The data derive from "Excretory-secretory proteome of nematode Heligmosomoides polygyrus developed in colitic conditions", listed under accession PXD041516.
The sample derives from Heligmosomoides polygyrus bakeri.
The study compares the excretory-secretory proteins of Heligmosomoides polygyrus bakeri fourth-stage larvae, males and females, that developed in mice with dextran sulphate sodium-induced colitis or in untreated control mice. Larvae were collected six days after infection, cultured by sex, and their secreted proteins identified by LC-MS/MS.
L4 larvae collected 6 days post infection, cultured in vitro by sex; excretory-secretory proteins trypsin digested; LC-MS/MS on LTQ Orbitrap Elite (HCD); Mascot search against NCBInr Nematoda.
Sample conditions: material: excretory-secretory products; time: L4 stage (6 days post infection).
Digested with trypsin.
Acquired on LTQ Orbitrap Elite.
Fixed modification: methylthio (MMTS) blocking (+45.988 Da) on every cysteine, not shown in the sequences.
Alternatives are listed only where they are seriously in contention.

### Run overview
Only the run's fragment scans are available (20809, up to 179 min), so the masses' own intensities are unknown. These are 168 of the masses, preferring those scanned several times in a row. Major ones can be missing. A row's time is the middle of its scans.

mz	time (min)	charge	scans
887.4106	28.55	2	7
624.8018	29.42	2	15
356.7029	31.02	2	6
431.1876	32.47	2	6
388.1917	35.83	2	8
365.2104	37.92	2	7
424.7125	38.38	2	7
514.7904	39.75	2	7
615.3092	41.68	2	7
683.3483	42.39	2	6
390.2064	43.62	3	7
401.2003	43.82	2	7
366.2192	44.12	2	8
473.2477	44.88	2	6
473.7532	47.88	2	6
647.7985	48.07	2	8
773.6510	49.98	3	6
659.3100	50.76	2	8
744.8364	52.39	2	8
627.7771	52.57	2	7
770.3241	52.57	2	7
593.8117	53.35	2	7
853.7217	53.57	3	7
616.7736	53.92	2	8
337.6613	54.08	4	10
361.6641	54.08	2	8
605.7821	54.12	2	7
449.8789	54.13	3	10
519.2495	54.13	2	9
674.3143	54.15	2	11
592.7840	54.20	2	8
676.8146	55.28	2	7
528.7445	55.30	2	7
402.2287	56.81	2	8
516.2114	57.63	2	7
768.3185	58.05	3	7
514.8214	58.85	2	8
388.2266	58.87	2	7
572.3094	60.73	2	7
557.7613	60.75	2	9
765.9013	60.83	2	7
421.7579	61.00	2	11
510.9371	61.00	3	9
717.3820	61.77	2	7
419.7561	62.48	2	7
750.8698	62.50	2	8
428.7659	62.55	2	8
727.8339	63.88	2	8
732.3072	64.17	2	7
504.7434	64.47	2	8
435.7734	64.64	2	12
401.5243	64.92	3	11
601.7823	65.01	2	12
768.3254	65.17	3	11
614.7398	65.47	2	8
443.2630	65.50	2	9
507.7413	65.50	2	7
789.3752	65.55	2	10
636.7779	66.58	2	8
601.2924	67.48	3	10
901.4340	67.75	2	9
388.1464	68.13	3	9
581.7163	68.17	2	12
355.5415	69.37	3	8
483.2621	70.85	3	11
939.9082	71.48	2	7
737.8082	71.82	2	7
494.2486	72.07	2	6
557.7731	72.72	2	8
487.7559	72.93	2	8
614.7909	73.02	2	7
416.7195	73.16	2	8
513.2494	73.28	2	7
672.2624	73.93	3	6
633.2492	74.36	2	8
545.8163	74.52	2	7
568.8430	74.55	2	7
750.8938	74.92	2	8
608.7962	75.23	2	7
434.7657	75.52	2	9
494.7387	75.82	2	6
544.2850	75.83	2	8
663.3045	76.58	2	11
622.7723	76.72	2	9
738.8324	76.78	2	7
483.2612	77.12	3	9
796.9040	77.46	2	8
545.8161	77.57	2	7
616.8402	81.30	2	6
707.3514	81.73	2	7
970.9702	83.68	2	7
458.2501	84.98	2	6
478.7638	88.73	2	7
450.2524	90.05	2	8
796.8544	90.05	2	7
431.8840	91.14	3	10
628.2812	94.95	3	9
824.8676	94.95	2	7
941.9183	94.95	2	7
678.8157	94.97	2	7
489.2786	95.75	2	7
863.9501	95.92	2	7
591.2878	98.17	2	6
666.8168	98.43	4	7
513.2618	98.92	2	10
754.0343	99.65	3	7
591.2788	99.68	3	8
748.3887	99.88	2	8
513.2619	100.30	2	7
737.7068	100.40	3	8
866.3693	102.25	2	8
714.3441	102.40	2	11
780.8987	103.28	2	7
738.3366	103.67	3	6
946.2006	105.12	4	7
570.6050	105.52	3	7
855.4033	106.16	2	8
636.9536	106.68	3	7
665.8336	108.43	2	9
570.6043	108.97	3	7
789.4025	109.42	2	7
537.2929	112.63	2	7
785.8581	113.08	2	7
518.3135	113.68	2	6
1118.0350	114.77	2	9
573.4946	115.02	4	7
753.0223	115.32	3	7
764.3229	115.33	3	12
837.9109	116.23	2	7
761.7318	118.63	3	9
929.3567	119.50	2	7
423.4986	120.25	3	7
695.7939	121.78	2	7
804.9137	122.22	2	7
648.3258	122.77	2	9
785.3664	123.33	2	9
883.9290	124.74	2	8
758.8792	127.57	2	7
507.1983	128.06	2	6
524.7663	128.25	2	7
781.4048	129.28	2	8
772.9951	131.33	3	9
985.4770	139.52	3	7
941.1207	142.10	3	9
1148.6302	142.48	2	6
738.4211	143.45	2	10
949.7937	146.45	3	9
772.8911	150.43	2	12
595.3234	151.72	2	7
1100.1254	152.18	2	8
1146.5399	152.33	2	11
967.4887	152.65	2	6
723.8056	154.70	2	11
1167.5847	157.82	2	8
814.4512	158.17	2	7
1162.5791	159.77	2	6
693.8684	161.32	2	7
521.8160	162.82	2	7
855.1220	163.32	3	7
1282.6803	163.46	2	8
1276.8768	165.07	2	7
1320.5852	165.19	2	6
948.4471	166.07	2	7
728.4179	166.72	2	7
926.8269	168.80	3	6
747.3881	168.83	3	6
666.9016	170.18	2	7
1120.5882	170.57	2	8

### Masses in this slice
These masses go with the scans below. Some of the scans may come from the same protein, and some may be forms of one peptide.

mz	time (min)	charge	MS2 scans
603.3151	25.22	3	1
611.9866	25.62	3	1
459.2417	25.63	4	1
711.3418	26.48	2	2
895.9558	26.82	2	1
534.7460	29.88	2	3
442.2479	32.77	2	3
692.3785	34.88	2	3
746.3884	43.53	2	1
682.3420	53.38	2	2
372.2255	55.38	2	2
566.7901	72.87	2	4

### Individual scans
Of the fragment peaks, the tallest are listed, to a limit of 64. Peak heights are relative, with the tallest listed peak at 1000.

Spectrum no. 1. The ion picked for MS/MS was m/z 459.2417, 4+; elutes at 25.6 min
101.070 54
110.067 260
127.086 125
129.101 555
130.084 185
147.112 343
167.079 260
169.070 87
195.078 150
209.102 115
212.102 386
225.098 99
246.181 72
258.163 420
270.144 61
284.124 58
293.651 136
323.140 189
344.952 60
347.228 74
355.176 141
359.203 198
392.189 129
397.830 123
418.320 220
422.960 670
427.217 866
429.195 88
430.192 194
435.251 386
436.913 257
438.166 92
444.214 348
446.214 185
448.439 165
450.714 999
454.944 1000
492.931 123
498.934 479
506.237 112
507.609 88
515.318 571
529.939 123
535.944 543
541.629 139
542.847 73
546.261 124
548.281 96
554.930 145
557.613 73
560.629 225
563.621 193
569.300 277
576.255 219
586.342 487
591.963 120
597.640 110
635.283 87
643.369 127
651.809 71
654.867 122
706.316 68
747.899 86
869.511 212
Peak labels: 147.11 -> y1 | 246.18 -> y2 | 347.23 -> y3 | 515.32 -> y5 | 258.16 -> y5++ | 869.51 -> y8 | 586.34 -> y11++ | 654.87 -> y12++ | 436.91 -> y12+++ | 747.90 -> y14++ | 498.93 -> y14+++ | 541.63 -> y15+++ | 560.63 -> y16+++ | 212.10 -> b2 | 129.10 -> y1-H2O | 130.08 -> y1-NH3 | 195.08 -> b2-NH3 | 438.17 -> b4-NH3 | 651.81 -> b12-NH3++ | 127.09 -> a1 | 270.14 -> PAT internal | 101.07 -> immonium Q
First choice: [+26.0157]-QGQDAHSSKPEKPATVK
Estimated confidence: 0.80
Source protein: DUF4794 domain-containing protein (HPBE_LOCUS426, A0A183F2Q1), if the peptide is right

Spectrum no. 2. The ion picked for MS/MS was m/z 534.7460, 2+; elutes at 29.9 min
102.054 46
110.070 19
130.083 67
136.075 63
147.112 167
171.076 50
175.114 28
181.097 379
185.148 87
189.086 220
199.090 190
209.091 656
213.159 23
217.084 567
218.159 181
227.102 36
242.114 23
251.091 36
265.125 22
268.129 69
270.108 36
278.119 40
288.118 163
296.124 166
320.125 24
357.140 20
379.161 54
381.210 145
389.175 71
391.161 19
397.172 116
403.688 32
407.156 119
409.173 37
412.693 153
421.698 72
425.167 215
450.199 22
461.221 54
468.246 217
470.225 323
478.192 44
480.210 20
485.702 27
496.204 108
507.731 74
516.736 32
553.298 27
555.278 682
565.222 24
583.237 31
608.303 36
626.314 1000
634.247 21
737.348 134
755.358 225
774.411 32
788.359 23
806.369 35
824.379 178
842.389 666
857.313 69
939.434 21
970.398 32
Peak labels: 147.11 -> y1 | 381.21 -> y3 | 468.25 -> y4 | 555.28 -> y5 | 626.31 -> y6 | 755.36 -> y7 | 842.39 -> y8 | 421.70 -> y8++ | 939.43 -> y9 | 470.23 -> y9++ | 227.10 -> b2 | 608.30 -> y6-H2O | 737.35 -> y7-H2O | 824.38 -> y8-H2O | 412.69 -> y8-H2O++ | 461.22 -> y9-H2O++ | 209.09 -> b2-H2O | 296.12 -> b3-H2O | 425.17 -> b4-H2O | 496.20 -> b5-H2O | 583.24 -> b6-H2O | 102.05 -> a1 | 270.11 -> SEA-H2O internal | 288.12 -> SEA internal | 409.17 -> ASSY internal | 136.08 -> immonium Y
First choice: EPSEASSYAK
Estimated confidence: 0.99
Source protein: DUF4794 domain-containing protein (HPBE_LOCUS426, A0A183F2Q1)

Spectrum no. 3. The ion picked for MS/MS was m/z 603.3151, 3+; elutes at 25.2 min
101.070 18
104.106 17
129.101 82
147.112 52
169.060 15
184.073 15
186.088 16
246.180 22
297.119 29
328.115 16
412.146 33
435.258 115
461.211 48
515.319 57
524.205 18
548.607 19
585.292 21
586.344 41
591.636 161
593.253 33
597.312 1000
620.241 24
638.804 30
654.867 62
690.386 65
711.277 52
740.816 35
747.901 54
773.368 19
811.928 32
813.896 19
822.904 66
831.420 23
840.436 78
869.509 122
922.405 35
Peak labels: 147.11 -> y1 | 246.18 -> y2 | 515.32 -> y5 | 869.51 -> y8 | 435.26 -> y8++ | 586.34 -> y11++ | 654.87 -> y12++ | 690.39 -> y13++ | 747.90 -> y14++ | 811.93 -> y15++ | 840.44 -> y16++ | 186.09 -> b2 | 831.42 -> b16++ | 129.10 -> y1-H2O | 169.06 -> b2-NH3 | 297.12 -> b3-NH3 | 412.15 -> b4-NH3 | 620.24 -> b6-NH3 | 922.41 -> b9-NH3 | 461.21 -> b9-H2O++ | 638.80 -> b12-NH3++ | 773.37 -> b15-NH3++ | 822.90 -> b16-NH3++ | 101.07 -> a1 | 597.31 -> precursor-H2O+++
First choice: QGQDAHSSKPEKPATVK
Estimated confidence: 0.99
Source protein: DUF4794 domain-containing protein (HPBE_LOCUS426, A0A183F2Q1)

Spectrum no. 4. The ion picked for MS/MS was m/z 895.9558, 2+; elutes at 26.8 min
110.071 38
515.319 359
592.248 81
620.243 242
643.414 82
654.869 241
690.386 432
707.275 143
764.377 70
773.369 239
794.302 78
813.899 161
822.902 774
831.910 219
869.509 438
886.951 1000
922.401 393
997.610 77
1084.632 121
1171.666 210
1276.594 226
Against scan 3, this peptide measures about 17.03 Da lighter. Shared peaks include scan 3's y5, y8, y12++ and y13++. Moved by the same mass, divided by the ion's charge: scan 3's b16++ to 822.90.
Peak labels: 515.32 -> y5 | 643.41 -> y6 | 869.51 -> y8 | 997.61 -> y9 | 1084.63 -> y10 | 1171.67 -> y11 | 654.87 -> y12++ | 690.39 -> y13++ | 620.24 -> b6 | 707.28 -> b7 | 794.30 -> b8 | 922.40 -> b9 | 1276.59 -> b12 | 773.37 -> b15++ | 822.90 -> b16++ | 813.90 -> b16-H2O++ | 592.25 -> a6 | 886.95 -> precursor-H2O++ | 110.07 -> immonium H
First choice: [-17.0265]-QGQDAHSSKPEKPATVK
Estimated confidence: 0.99
Source protein: DUF4794 domain-containing protein (HPBE_LOCUS426, A0A183F2Q1)

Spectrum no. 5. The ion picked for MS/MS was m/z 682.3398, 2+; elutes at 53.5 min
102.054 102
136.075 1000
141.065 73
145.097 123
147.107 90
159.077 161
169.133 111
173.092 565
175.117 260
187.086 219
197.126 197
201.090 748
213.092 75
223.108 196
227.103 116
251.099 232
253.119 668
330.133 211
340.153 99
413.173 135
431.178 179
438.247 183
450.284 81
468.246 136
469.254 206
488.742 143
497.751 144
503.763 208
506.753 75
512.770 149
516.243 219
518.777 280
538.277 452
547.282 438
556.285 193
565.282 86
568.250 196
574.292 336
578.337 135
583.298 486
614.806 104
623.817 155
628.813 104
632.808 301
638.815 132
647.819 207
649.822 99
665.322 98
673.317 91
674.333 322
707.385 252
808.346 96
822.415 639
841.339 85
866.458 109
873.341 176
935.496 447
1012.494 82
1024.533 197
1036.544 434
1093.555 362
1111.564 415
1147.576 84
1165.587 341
Peak labels: 253.12 -> y2 | 340.15 -> y3 | 632.81 -> y12++ | 197.13 -> b2 | 866.46 -> b8 | 469.25 -> b9++ | 1024.53 -> b10 | 512.77 -> b10++ | 1111.56 -> b11 | 556.29 -> b11++ | 503.76 -> b10-H2O++ | 1093.56 -> b11-H2O | 547.28 -> b11-H2O++ | 628.81 -> b12-H2O++ | 169.13 -> a2 | 102.05 -> immonium E | 136.08 -> immonium Y
First choice: VPVKEPSEASSYA
Estimated confidence: 0.99
Source protein: DUF4794 domain-containing protein (HPBE_LOCUS426, A0A183F2Q1)

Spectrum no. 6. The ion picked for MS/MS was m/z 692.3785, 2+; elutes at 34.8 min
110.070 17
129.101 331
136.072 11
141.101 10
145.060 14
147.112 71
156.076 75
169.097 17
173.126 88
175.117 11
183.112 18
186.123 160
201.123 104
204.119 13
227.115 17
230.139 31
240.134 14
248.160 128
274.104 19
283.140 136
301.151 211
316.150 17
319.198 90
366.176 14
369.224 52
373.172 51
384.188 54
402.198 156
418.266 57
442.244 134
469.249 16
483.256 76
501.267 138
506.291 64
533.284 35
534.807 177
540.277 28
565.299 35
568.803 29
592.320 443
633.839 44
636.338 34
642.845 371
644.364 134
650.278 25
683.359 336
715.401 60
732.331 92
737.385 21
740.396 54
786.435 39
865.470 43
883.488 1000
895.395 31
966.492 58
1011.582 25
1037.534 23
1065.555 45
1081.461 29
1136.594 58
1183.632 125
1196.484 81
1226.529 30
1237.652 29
Peak labels: 147.11 -> y1 | 248.16 -> y2 | 319.20 -> y3 | 418.27 -> y4 | 644.36 -> y6 | 715.40 -> y7 | 786.44 -> y8 | 883.49 -> y9 | 442.24 -> y9++ | 1011.58 -> y10 | 506.29 -> y10++ | 534.81 -> y11++ | 1183.63 -> y12 | 592.32 -> y12++ | 642.85 -> y13++ | 201.12 -> b2 | 316.15 -> b3 | 373.17 -> b4 | 501.27 -> b5 | 740.40 -> b8 | 966.49 -> b10 | 1065.56 -> b11 | 533.28 -> b11++ | 1136.59 -> b12 | 568.80 -> b12++ | 1237.65 -> b13 | 129.10 -> y1-H2O | 865.47 -> y9-H2O | 633.84 -> y13-H2O++ | 183.11 -> b2-H2O | 483.26 -> b5-H2O | 173.13 -> a2 | 141.10 -> PA-CO internal | 169.10 -> PA internal | 186.12 -> GK internal | 240.13 -> PAA internal | 274.10 -> TDG internal | 301.15 -> DGK internal | 402.20 -> TDGK internal | 565.30 -> PAAPEV internal
First choice: VTDGKPAAPEVATK
Estimated confidence: 0.99
Source protein: DUF4794 domain-containing protein (HPBE_LOCUS426, A0A183F2Q1)

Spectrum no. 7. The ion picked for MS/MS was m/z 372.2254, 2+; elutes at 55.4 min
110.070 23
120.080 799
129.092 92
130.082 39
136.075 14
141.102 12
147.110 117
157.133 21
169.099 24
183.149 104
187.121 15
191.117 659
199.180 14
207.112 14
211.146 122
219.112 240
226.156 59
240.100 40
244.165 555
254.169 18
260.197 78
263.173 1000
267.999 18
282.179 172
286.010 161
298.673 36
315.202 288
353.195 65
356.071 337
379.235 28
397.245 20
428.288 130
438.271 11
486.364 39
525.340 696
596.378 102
Peak labels: 244.17 -> y2 | 315.20 -> y3 | 428.29 -> y4 | 525.34 -> y5 | 263.17 -> y5++ | 596.38 -> y6 | 219.11 -> b2 | 226.16 -> y2-H2O | 191.12 -> a2 | 141.10 -> AP-CO internal | 169.10 -> AP internal | 183.15 -> PL-CO internal | 211.15 -> PL internal | 282.18 -> APL internal | 379.24 -> PLAP internal | 120.08 -> immonium F
First choice: FAPLAPK
Estimated confidence: 0.99
Source protein: DUF4794 domain-containing protein (HPBE_LOCUS426, A0A183F2Q1)

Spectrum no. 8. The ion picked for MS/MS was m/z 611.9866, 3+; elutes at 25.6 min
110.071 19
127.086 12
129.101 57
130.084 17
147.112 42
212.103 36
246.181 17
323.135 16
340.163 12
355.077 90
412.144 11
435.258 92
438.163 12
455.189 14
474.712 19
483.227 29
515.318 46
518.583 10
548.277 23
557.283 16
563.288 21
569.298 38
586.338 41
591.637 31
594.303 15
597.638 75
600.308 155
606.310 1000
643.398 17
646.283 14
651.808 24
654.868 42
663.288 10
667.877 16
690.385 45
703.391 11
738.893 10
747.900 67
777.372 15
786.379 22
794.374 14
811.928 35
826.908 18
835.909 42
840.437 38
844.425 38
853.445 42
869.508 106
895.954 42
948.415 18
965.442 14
Against scan 3, the neutral mass is about 26.01 Da heavier. The peaks in common include scan 3's y8, y8++, y11++, y12++, y13++, y14++, y15++ and y16++. Moved by the same mass, divided by the ion's charge: scan 3's b2 to 212.10, b16++ to 844.43.
Peak labels: 147.11 -> y1 | 246.18 -> y2 | 515.32 -> y5 | 869.51 -> y8 | 435.26 -> y8++ | 586.34 -> y11++ | 654.87 -> y12++ | 690.39 -> y13++ | 747.90 -> y14++ | 811.93 -> y15++ | 840.44 -> y16++ | 212.10 -> b2 | 340.16 -> b3 | 455.19 -> b4 | 663.29 -> b6 | 965.44 -> b9 | 483.23 -> b9++ | 844.43 -> b16++ | 129.10 -> y1-H2O | 738.89 -> y14-H2O++ | 323.14 -> b3-NH3 | 438.16 -> b4-NH3 | 948.42 -> b9-NH3 | 474.71 -> b9-NH3++ | 651.81 -> b12-NH3++ | 786.38 -> b15-NH3++ | 835.91 -> b16-NH3++ | 127.09 -> a1 | 606.31 -> precursor-NH3+++ | 110.07 -> immonium H
First choice: [+26.0157]-QGQDAHSSKPEKPATVK
Estimated confidence: 0.70
Source protein: DUF4794 domain-containing protein (HPBE_LOCUS426, A0A183F2Q1), if the peptide is right

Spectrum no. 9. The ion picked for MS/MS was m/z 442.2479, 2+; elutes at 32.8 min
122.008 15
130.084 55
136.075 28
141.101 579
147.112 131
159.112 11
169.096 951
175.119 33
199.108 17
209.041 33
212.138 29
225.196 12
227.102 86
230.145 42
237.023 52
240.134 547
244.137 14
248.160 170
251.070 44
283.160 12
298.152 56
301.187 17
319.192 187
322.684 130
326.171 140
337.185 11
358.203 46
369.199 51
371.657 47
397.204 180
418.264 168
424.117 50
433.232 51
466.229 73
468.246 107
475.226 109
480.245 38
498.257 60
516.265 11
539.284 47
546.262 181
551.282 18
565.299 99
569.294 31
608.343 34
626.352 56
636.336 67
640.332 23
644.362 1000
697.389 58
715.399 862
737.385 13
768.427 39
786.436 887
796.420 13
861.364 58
Against scan 6, the neutral mass is about 500.26 Da lighter. The peaks in common include scan 6's y1, y2, y3, y4, y6, y7 and y8. Shifted by that mass: scan 6's b8 to 240.13 (b3 here), b10 to 466.23 (b5 here), b11 to 565.30 (b6 here), b12 to 636.34 (b7 here), b13 to 737.39 (b8 here).
Peak labels: 147.11 -> y1 | 248.16 -> y2 | 319.19 -> y3 | 418.26 -> y4 | 644.36 -> y6 | 322.68 -> y6++ | 715.40 -> y7 | 358.20 -> y7++ | 786.44 -> y8 | 169.10 -> b2 | 240.13 -> b3 | 337.19 -> b4 | 466.23 -> b5 | 565.30 -> b6 | 636.34 -> b7 | 737.39 -> b8 | 301.19 -> y3-H2O | 626.35 -> y6-H2O | 697.39 -> y7-H2O | 768.43 -> y8-H2O | 141.10 -> a2 | 212.14 -> a3 | 608.34 -> a7 | 199.11 -> PE-CO internal | 227.10 -> PE internal | 326.17 -> PEV internal | 498.26 -> PEVAT internal
First choice: PAAPEVATK
Estimated confidence: 0.99
Source protein: DUF4794 domain-containing protein (HPBE_LOCUS426, A0A183F2Q1)

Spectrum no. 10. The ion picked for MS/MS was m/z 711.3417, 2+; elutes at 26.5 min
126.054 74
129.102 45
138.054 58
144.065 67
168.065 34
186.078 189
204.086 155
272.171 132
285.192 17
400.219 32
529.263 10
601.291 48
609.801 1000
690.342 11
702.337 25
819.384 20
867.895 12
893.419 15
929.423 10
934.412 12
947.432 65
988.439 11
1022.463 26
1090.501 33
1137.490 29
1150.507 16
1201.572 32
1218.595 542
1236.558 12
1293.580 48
Peak labels: 272.17 -> y2 | 690.34 -> y6 | 819.38 -> y7 | 934.41 -> y8 | 1090.50 -> y10 | 285.19 -> b3 | 400.22 -> b4 | 529.26 -> b5 | 947.43 -> b9 | 929.42 -> b9-H2O | 138.05 -> ox HexNAc fragment | 144.07 -> ox HexNAc fragment | 168.07 -> ox HexNAc-2H2O | 186.08 -> ox HexNAc-H2O | 204.09 -> ox HexNAc | 609.80 -> Y0++ | 1218.60 -> Y0
First choice: KGVDETTSEPR and O-linked sugar of composition HexNAc1 (+203.079 Da), position not fixed by the fragments
Estimated confidence: 0.90
Source protein: DUF4794 domain-containing protein (HPBE_LOCUS426, A0A183F2Q1)

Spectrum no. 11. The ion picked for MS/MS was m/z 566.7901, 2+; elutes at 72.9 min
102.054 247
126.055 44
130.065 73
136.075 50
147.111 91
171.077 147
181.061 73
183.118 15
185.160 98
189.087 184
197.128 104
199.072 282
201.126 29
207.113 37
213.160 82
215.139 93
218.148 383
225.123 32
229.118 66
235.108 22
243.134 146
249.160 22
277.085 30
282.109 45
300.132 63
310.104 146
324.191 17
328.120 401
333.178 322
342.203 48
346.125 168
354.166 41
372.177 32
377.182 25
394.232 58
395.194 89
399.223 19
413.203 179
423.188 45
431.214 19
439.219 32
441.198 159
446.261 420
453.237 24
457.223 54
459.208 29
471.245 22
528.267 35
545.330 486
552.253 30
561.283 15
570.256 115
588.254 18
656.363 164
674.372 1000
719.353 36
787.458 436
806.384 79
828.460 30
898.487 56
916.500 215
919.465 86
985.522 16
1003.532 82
Peak labels: 147.11 -> y1 | 218.15 -> y2 | 333.18 -> y3 | 446.26 -> y4 | 545.33 -> y5 | 674.37 -> y6 | 787.46 -> y7 | 394.23 -> y7++ | 916.50 -> y8 | 1003.53 -> y9 | 346.13 -> b3 | 459.21 -> b4 | 588.25 -> b5 | 201.13 -> y2-NH3 | 656.36 -> y6-H2O | 898.49 -> y8-H2O | 985.52 -> y9-H2O | 199.07 -> b2-H2O | 441.20 -> b4-H2O | 102.05 -> a1 | 189.09 -> a2 | 431.21 -> a4 | 213.16 -> VL internal | 215.14 -> EI-CO internal | 225.12 -> EI-H2O internal | 229.12 -> EV internal | 243.13 -> EI internal | 324.19 -> IEV-H2O internal | 342.20 -> IEV internal | 354.17 -> EIE-H2O internal | 372.18 -> EIE internal | 399.22 -> VLDA internal | 471.25 -> EIEV internal
First choice: ESEIEVLDAK
Estimated confidence: 0.99
Source protein: DUF4794 domain-containing protein (HPBE_LOCUS426, A0A183F2Q1)

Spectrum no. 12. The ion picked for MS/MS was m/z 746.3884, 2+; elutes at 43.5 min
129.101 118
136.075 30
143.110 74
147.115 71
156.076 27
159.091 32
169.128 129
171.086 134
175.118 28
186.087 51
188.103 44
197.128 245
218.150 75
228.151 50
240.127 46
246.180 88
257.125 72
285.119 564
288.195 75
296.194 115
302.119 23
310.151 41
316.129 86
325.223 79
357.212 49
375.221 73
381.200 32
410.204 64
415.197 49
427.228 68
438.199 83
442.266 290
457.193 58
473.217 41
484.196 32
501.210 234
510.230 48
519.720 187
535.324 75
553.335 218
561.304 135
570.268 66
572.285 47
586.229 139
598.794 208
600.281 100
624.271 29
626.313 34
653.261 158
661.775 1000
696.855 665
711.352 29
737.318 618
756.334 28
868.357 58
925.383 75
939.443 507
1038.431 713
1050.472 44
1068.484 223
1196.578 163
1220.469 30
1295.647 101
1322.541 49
Compared with scan 2, the neutral mass is about 423.28 Da heavier. Recurring here: that scan's y1, y6 and y9.
Peak labels: 147.12 -> y1 | 218.15 -> y2 | 626.31 -> y6 | 939.44 -> y9 | 1068.48 -> y10 | 1196.58 -> y11 | 598.79 -> y11++ | 1295.65 -> y12 | 696.86 -> y13++ | 197.13 -> b2 | 296.19 -> b3 | 553.34 -> b5 | 129.10 -> y1-H2O | 1050.47 -> y10-H2O | 535.32 -> b5-H2O | 325.22 -> PVK internal | 357.21 -> VKE internal | 136.08 -> immonium Y
First choice: VPVKEPSEASSYAK
Estimated confidence: 0.99
Source protein: DUF4794 domain-containing protein (HPBE_LOCUS426, A0A183F2Q1)

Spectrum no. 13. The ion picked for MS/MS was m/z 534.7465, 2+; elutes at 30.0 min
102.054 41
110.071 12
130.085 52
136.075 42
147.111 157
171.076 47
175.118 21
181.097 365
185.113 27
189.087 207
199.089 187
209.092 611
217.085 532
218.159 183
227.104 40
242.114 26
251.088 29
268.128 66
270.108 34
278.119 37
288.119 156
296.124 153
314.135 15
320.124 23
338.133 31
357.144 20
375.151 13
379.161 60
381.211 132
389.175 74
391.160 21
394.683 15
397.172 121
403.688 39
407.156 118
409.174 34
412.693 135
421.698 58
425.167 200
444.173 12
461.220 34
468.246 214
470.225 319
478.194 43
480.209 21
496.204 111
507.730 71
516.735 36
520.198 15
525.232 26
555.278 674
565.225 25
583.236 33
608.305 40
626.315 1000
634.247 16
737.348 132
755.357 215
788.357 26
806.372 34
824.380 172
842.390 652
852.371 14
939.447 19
Same precursor as scan 2 and at about the same time. The peaks in common include scan 2's y4, y5, y6, y7, y8, y8++, y9 and y9++.
Peak labels: 147.11 -> y1 | 381.21 -> y3 | 468.25 -> y4 | 555.28 -> y5 | 626.32 -> y6 | 755.36 -> y7 | 842.39 -> y8 | 421.70 -> y8++ | 939.45 -> y9 | 470.23 -> y9++ | 227.10 -> b2 | 314.14 -> b3 | 130.09 -> y1-NH3 | 608.31 -> y6-H2O | 737.35 -> y7-H2O | 824.38 -> y8-H2O | 412.69 -> y8-H2O++ | 461.22 -> y9-H2O++ | 209.09 -> b2-H2O | 296.12 -> b3-H2O | 425.17 -> b4-H2O | 496.20 -> b5-H2O | 583.24 -> b6-H2O | 102.05 -> a1 | 270.11 -> SEA-H2O internal | 288.12 -> SEA internal | 320.12 -> SSY-H2O internal | 338.13 -> SSY internal | 375.15 -> SEAS internal | 409.17 -> ASSY internal | 136.08 -> immonium Y
First choice: EPSEASSYAK
Estimated confidence: 0.99
Source protein: DUF4794 domain-containing protein (HPBE_LOCUS426, A0A183F2Q1)

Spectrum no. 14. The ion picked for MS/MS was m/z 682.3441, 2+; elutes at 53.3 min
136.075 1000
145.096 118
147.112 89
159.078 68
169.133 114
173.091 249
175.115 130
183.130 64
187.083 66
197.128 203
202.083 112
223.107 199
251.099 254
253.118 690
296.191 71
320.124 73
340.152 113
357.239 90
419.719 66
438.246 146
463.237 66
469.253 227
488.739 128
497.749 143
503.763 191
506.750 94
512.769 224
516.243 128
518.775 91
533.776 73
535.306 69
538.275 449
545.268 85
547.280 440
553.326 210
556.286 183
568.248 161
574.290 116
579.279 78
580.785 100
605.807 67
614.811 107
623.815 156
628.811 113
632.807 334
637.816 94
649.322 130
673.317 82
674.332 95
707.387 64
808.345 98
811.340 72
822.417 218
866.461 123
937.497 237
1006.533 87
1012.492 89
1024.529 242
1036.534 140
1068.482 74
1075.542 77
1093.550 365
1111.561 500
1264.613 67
The same precursor as scan 5 and at about the same time. The peaks in common include that scan's b9++, b10, b10++, b11, b11++, y2, y3 and y12++.
Peak labels: 253.12 -> y2 | 340.15 -> y3 | 811.34 -> y8 | 1068.48 -> y10 | 1264.61 -> y12 | 632.81 -> y12++ | 197.13 -> b2 | 866.46 -> b8 | 937.50 -> b9 | 469.25 -> b9++ | 1024.53 -> b10 | 512.77 -> b10++ | 1111.56 -> b11 | 556.29 -> b11++ | 637.82 -> b12++ | 503.76 -> b10-H2O++ | 1093.55 -> b11-H2O | 547.28 -> b11-H2O++ | 628.81 -> b12-H2O++ | 169.13 -> a2 | 136.08 -> immonium Y
First choice: VPVKEPSEASSYA
Estimated confidence: 0.90
Source protein: DUF4794 domain-containing protein (HPBE_LOCUS426, A0A183F2Q1)

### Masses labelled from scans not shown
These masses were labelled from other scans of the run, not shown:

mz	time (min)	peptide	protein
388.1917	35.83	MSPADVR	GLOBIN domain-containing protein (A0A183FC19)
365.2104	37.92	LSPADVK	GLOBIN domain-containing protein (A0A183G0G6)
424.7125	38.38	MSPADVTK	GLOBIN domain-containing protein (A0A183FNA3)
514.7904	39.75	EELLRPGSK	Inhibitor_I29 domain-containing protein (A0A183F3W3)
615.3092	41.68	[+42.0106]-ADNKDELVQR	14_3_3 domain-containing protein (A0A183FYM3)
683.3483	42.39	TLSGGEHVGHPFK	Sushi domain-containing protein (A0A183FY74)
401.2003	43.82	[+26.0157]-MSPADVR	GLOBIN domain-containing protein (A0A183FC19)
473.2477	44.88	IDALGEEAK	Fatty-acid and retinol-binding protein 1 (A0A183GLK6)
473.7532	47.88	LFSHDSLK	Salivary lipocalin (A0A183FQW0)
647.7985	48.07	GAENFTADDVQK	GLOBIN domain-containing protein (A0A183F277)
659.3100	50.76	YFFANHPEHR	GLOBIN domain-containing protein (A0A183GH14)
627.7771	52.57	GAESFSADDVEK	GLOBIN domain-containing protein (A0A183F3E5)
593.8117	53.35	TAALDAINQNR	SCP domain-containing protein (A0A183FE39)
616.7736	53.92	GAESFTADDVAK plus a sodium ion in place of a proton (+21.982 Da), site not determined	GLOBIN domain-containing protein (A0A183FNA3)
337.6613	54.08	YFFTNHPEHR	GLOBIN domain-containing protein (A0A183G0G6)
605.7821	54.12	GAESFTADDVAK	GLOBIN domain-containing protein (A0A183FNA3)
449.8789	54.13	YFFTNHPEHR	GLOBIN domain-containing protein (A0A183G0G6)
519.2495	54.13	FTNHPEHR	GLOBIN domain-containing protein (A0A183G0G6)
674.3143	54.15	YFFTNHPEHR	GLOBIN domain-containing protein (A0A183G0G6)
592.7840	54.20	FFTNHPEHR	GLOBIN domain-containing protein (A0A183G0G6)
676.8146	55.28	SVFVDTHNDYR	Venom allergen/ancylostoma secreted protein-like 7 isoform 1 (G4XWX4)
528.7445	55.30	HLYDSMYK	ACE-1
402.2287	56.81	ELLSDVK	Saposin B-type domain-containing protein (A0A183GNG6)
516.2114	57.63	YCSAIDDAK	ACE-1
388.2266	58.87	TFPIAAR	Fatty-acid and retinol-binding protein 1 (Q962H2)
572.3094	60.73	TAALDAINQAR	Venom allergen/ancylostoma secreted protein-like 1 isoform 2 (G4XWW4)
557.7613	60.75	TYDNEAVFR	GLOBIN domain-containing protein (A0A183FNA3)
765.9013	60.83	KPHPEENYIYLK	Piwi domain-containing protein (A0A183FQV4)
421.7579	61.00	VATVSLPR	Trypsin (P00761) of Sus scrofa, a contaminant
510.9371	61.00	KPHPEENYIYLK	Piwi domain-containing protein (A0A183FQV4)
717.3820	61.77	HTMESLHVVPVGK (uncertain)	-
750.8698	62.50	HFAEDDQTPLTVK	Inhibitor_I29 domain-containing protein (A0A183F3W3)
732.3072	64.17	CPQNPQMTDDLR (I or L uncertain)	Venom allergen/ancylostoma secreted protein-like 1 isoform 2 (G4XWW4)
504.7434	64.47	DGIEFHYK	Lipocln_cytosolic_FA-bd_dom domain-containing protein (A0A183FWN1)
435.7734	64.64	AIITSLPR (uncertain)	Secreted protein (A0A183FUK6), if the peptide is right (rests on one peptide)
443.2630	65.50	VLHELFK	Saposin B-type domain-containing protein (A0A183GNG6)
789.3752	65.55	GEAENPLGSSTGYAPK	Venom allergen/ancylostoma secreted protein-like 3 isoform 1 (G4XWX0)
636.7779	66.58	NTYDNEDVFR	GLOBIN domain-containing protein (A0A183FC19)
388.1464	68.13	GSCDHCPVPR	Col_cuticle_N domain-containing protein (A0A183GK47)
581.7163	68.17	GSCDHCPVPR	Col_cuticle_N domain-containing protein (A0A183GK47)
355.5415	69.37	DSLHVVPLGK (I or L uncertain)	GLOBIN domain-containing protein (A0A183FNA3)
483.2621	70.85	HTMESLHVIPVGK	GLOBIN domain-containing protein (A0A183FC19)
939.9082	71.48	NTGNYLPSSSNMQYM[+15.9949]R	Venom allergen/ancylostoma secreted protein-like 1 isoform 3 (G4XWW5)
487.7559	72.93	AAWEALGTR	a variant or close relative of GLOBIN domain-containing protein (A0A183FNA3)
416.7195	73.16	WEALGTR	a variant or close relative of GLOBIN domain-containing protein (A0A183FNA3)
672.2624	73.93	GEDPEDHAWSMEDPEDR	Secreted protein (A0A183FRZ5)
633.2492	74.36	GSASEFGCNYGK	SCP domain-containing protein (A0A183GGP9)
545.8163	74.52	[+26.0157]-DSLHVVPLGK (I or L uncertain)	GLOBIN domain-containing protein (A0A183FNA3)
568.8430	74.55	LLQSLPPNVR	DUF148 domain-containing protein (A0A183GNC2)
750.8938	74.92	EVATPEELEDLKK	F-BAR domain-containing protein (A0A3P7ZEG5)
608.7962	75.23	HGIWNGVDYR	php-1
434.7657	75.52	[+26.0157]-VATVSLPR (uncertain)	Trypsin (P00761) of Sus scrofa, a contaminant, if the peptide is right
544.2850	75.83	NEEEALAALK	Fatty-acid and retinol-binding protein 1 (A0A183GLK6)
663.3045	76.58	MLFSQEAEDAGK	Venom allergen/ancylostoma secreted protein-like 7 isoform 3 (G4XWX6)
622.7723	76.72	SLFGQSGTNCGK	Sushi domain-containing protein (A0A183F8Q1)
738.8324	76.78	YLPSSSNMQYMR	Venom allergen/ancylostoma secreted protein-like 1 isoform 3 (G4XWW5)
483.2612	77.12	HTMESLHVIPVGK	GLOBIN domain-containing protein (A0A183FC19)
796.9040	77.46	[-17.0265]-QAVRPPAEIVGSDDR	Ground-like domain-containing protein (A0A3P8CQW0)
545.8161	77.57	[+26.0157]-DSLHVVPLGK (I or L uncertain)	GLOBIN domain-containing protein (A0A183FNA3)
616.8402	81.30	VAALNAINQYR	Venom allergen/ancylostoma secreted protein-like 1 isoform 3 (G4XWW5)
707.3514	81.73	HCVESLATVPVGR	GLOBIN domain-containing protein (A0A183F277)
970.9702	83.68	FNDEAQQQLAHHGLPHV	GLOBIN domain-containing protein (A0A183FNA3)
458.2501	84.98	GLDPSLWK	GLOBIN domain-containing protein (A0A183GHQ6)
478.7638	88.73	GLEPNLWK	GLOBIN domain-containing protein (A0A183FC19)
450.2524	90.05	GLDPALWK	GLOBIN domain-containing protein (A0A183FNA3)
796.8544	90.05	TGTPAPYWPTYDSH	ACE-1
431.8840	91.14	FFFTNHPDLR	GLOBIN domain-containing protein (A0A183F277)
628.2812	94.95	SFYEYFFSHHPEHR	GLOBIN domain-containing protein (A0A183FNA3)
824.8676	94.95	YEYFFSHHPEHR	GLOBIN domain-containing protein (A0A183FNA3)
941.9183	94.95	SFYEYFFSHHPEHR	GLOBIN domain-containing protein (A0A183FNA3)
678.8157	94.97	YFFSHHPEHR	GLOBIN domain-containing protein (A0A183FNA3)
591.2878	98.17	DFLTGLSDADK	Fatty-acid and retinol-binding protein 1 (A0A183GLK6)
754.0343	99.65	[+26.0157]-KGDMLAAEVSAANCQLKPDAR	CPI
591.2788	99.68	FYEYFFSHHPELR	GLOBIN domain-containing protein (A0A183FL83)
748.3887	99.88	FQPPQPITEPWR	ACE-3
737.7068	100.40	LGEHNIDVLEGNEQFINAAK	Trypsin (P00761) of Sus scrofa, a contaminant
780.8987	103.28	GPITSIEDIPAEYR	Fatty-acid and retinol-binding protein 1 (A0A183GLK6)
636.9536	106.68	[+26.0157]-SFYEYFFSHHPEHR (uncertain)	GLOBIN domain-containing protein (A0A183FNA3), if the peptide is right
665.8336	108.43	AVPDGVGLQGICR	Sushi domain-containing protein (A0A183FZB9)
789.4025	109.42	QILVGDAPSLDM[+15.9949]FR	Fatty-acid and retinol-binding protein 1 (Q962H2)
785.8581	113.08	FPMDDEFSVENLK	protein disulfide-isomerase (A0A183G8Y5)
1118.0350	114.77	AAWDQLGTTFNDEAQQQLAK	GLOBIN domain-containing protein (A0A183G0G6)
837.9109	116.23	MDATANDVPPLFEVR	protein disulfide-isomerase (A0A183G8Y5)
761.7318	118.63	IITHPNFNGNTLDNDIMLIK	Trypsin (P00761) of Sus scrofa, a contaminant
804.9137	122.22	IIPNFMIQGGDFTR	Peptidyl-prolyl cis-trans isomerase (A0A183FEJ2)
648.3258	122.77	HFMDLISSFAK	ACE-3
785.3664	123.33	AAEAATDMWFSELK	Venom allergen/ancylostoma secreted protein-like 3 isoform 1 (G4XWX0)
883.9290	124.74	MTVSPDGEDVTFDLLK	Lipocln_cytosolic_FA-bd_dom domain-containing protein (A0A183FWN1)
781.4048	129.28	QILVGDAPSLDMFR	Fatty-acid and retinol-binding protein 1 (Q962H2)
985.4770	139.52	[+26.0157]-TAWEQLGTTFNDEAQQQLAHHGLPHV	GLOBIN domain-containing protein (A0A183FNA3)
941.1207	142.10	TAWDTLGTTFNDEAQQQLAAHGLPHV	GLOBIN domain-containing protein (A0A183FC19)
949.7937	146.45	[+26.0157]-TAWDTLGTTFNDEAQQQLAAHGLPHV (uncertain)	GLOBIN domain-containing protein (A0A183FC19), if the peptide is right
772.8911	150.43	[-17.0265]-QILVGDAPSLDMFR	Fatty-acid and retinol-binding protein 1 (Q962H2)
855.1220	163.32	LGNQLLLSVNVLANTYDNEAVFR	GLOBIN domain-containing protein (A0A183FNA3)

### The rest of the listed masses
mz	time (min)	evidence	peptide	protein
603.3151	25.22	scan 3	QGQDAHSSKPEKPATVK	DUF4794 domain-containing protein (A0A183F2Q1)
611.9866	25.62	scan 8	[+26.0157]-QGQDAHSSKPEKPATVK (uncertain)	DUF4794 domain-containing protein (A0A183F2Q1), if the peptide is right
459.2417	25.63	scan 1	[+26.0157]-QGQDAHSSKPEKPATVK (uncertain)	DUF4794 domain-containing protein (A0A183F2Q1), if the peptide is right
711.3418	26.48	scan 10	KGVDETTSEPR with O-linked sugar of composition HexNAc1 (+203.079 Da); the site is not settled	DUF4794 domain-containing protein (A0A183F2Q1)
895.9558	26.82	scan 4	[-17.0265]-QGQDAHSSKPEKPATVK	DUF4794 domain-containing protein (A0A183F2Q1)
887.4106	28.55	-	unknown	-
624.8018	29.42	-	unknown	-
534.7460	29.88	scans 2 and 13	EPSEASSYAK	DUF4794 domain-containing protein (A0A183F2Q1)
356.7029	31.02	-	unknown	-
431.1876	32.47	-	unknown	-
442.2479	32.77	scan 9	PAAPEVATK	DUF4794 domain-containing protein (A0A183F2Q1)
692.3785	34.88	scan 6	VTDGKPAAPEVATK	DUF4794 domain-containing protein (A0A183F2Q1)
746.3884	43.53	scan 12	VPVKEPSEASSYAK	DUF4794 domain-containing protein (A0A183F2Q1)
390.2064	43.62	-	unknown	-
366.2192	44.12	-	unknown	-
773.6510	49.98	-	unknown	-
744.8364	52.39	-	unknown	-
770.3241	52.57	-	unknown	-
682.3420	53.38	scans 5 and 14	VPVKEPSEASSYA	DUF4794 domain-containing protein (A0A183F2Q1)
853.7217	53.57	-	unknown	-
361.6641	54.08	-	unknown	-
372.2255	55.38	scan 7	FAPLAPK	DUF4794 domain-containing protein (A0A183F2Q1)
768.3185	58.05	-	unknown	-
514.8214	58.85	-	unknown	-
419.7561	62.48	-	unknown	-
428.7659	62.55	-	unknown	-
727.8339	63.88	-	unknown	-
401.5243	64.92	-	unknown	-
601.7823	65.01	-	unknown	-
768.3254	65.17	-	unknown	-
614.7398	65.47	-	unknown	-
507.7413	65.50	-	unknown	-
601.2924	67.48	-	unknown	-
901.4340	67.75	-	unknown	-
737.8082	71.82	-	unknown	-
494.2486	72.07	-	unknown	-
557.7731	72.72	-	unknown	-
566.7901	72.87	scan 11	ESEIEVLDAK	DUF4794 domain-containing protein (A0A183F2Q1)
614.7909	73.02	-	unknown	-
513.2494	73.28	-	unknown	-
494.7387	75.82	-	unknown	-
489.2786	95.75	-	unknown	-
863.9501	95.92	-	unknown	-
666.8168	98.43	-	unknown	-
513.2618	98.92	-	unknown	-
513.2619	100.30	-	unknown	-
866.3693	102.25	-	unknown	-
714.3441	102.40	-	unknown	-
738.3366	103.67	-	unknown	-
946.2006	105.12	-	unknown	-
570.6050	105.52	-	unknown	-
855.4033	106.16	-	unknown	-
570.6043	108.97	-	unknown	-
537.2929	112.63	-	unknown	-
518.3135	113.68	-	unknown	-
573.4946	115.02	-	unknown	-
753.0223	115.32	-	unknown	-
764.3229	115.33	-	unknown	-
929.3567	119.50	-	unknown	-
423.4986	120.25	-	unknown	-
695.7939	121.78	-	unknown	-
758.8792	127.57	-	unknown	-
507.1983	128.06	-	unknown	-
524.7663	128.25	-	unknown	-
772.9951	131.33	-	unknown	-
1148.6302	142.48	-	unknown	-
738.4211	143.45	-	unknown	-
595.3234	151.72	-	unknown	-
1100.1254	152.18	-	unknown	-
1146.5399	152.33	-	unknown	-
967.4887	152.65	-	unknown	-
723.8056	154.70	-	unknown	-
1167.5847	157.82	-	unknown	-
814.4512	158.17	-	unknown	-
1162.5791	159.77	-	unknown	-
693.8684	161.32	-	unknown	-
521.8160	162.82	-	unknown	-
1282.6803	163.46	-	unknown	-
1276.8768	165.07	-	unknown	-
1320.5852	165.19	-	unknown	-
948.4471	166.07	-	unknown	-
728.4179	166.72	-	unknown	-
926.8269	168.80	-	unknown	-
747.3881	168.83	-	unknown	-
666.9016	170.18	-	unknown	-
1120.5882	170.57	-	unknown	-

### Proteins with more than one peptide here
- Scans 2, 3, 4, 5, 6, 7, 9, 10, 11, 12, 13 and 14: 9 peptides of DUF4794 domain-containing protein (HPBE_LOCUS426, A0A183F2Q1). These scans cover residues 75-108, 177-187 and 215-242 of its 355 residues. Scans 1 and 8 may belong here too.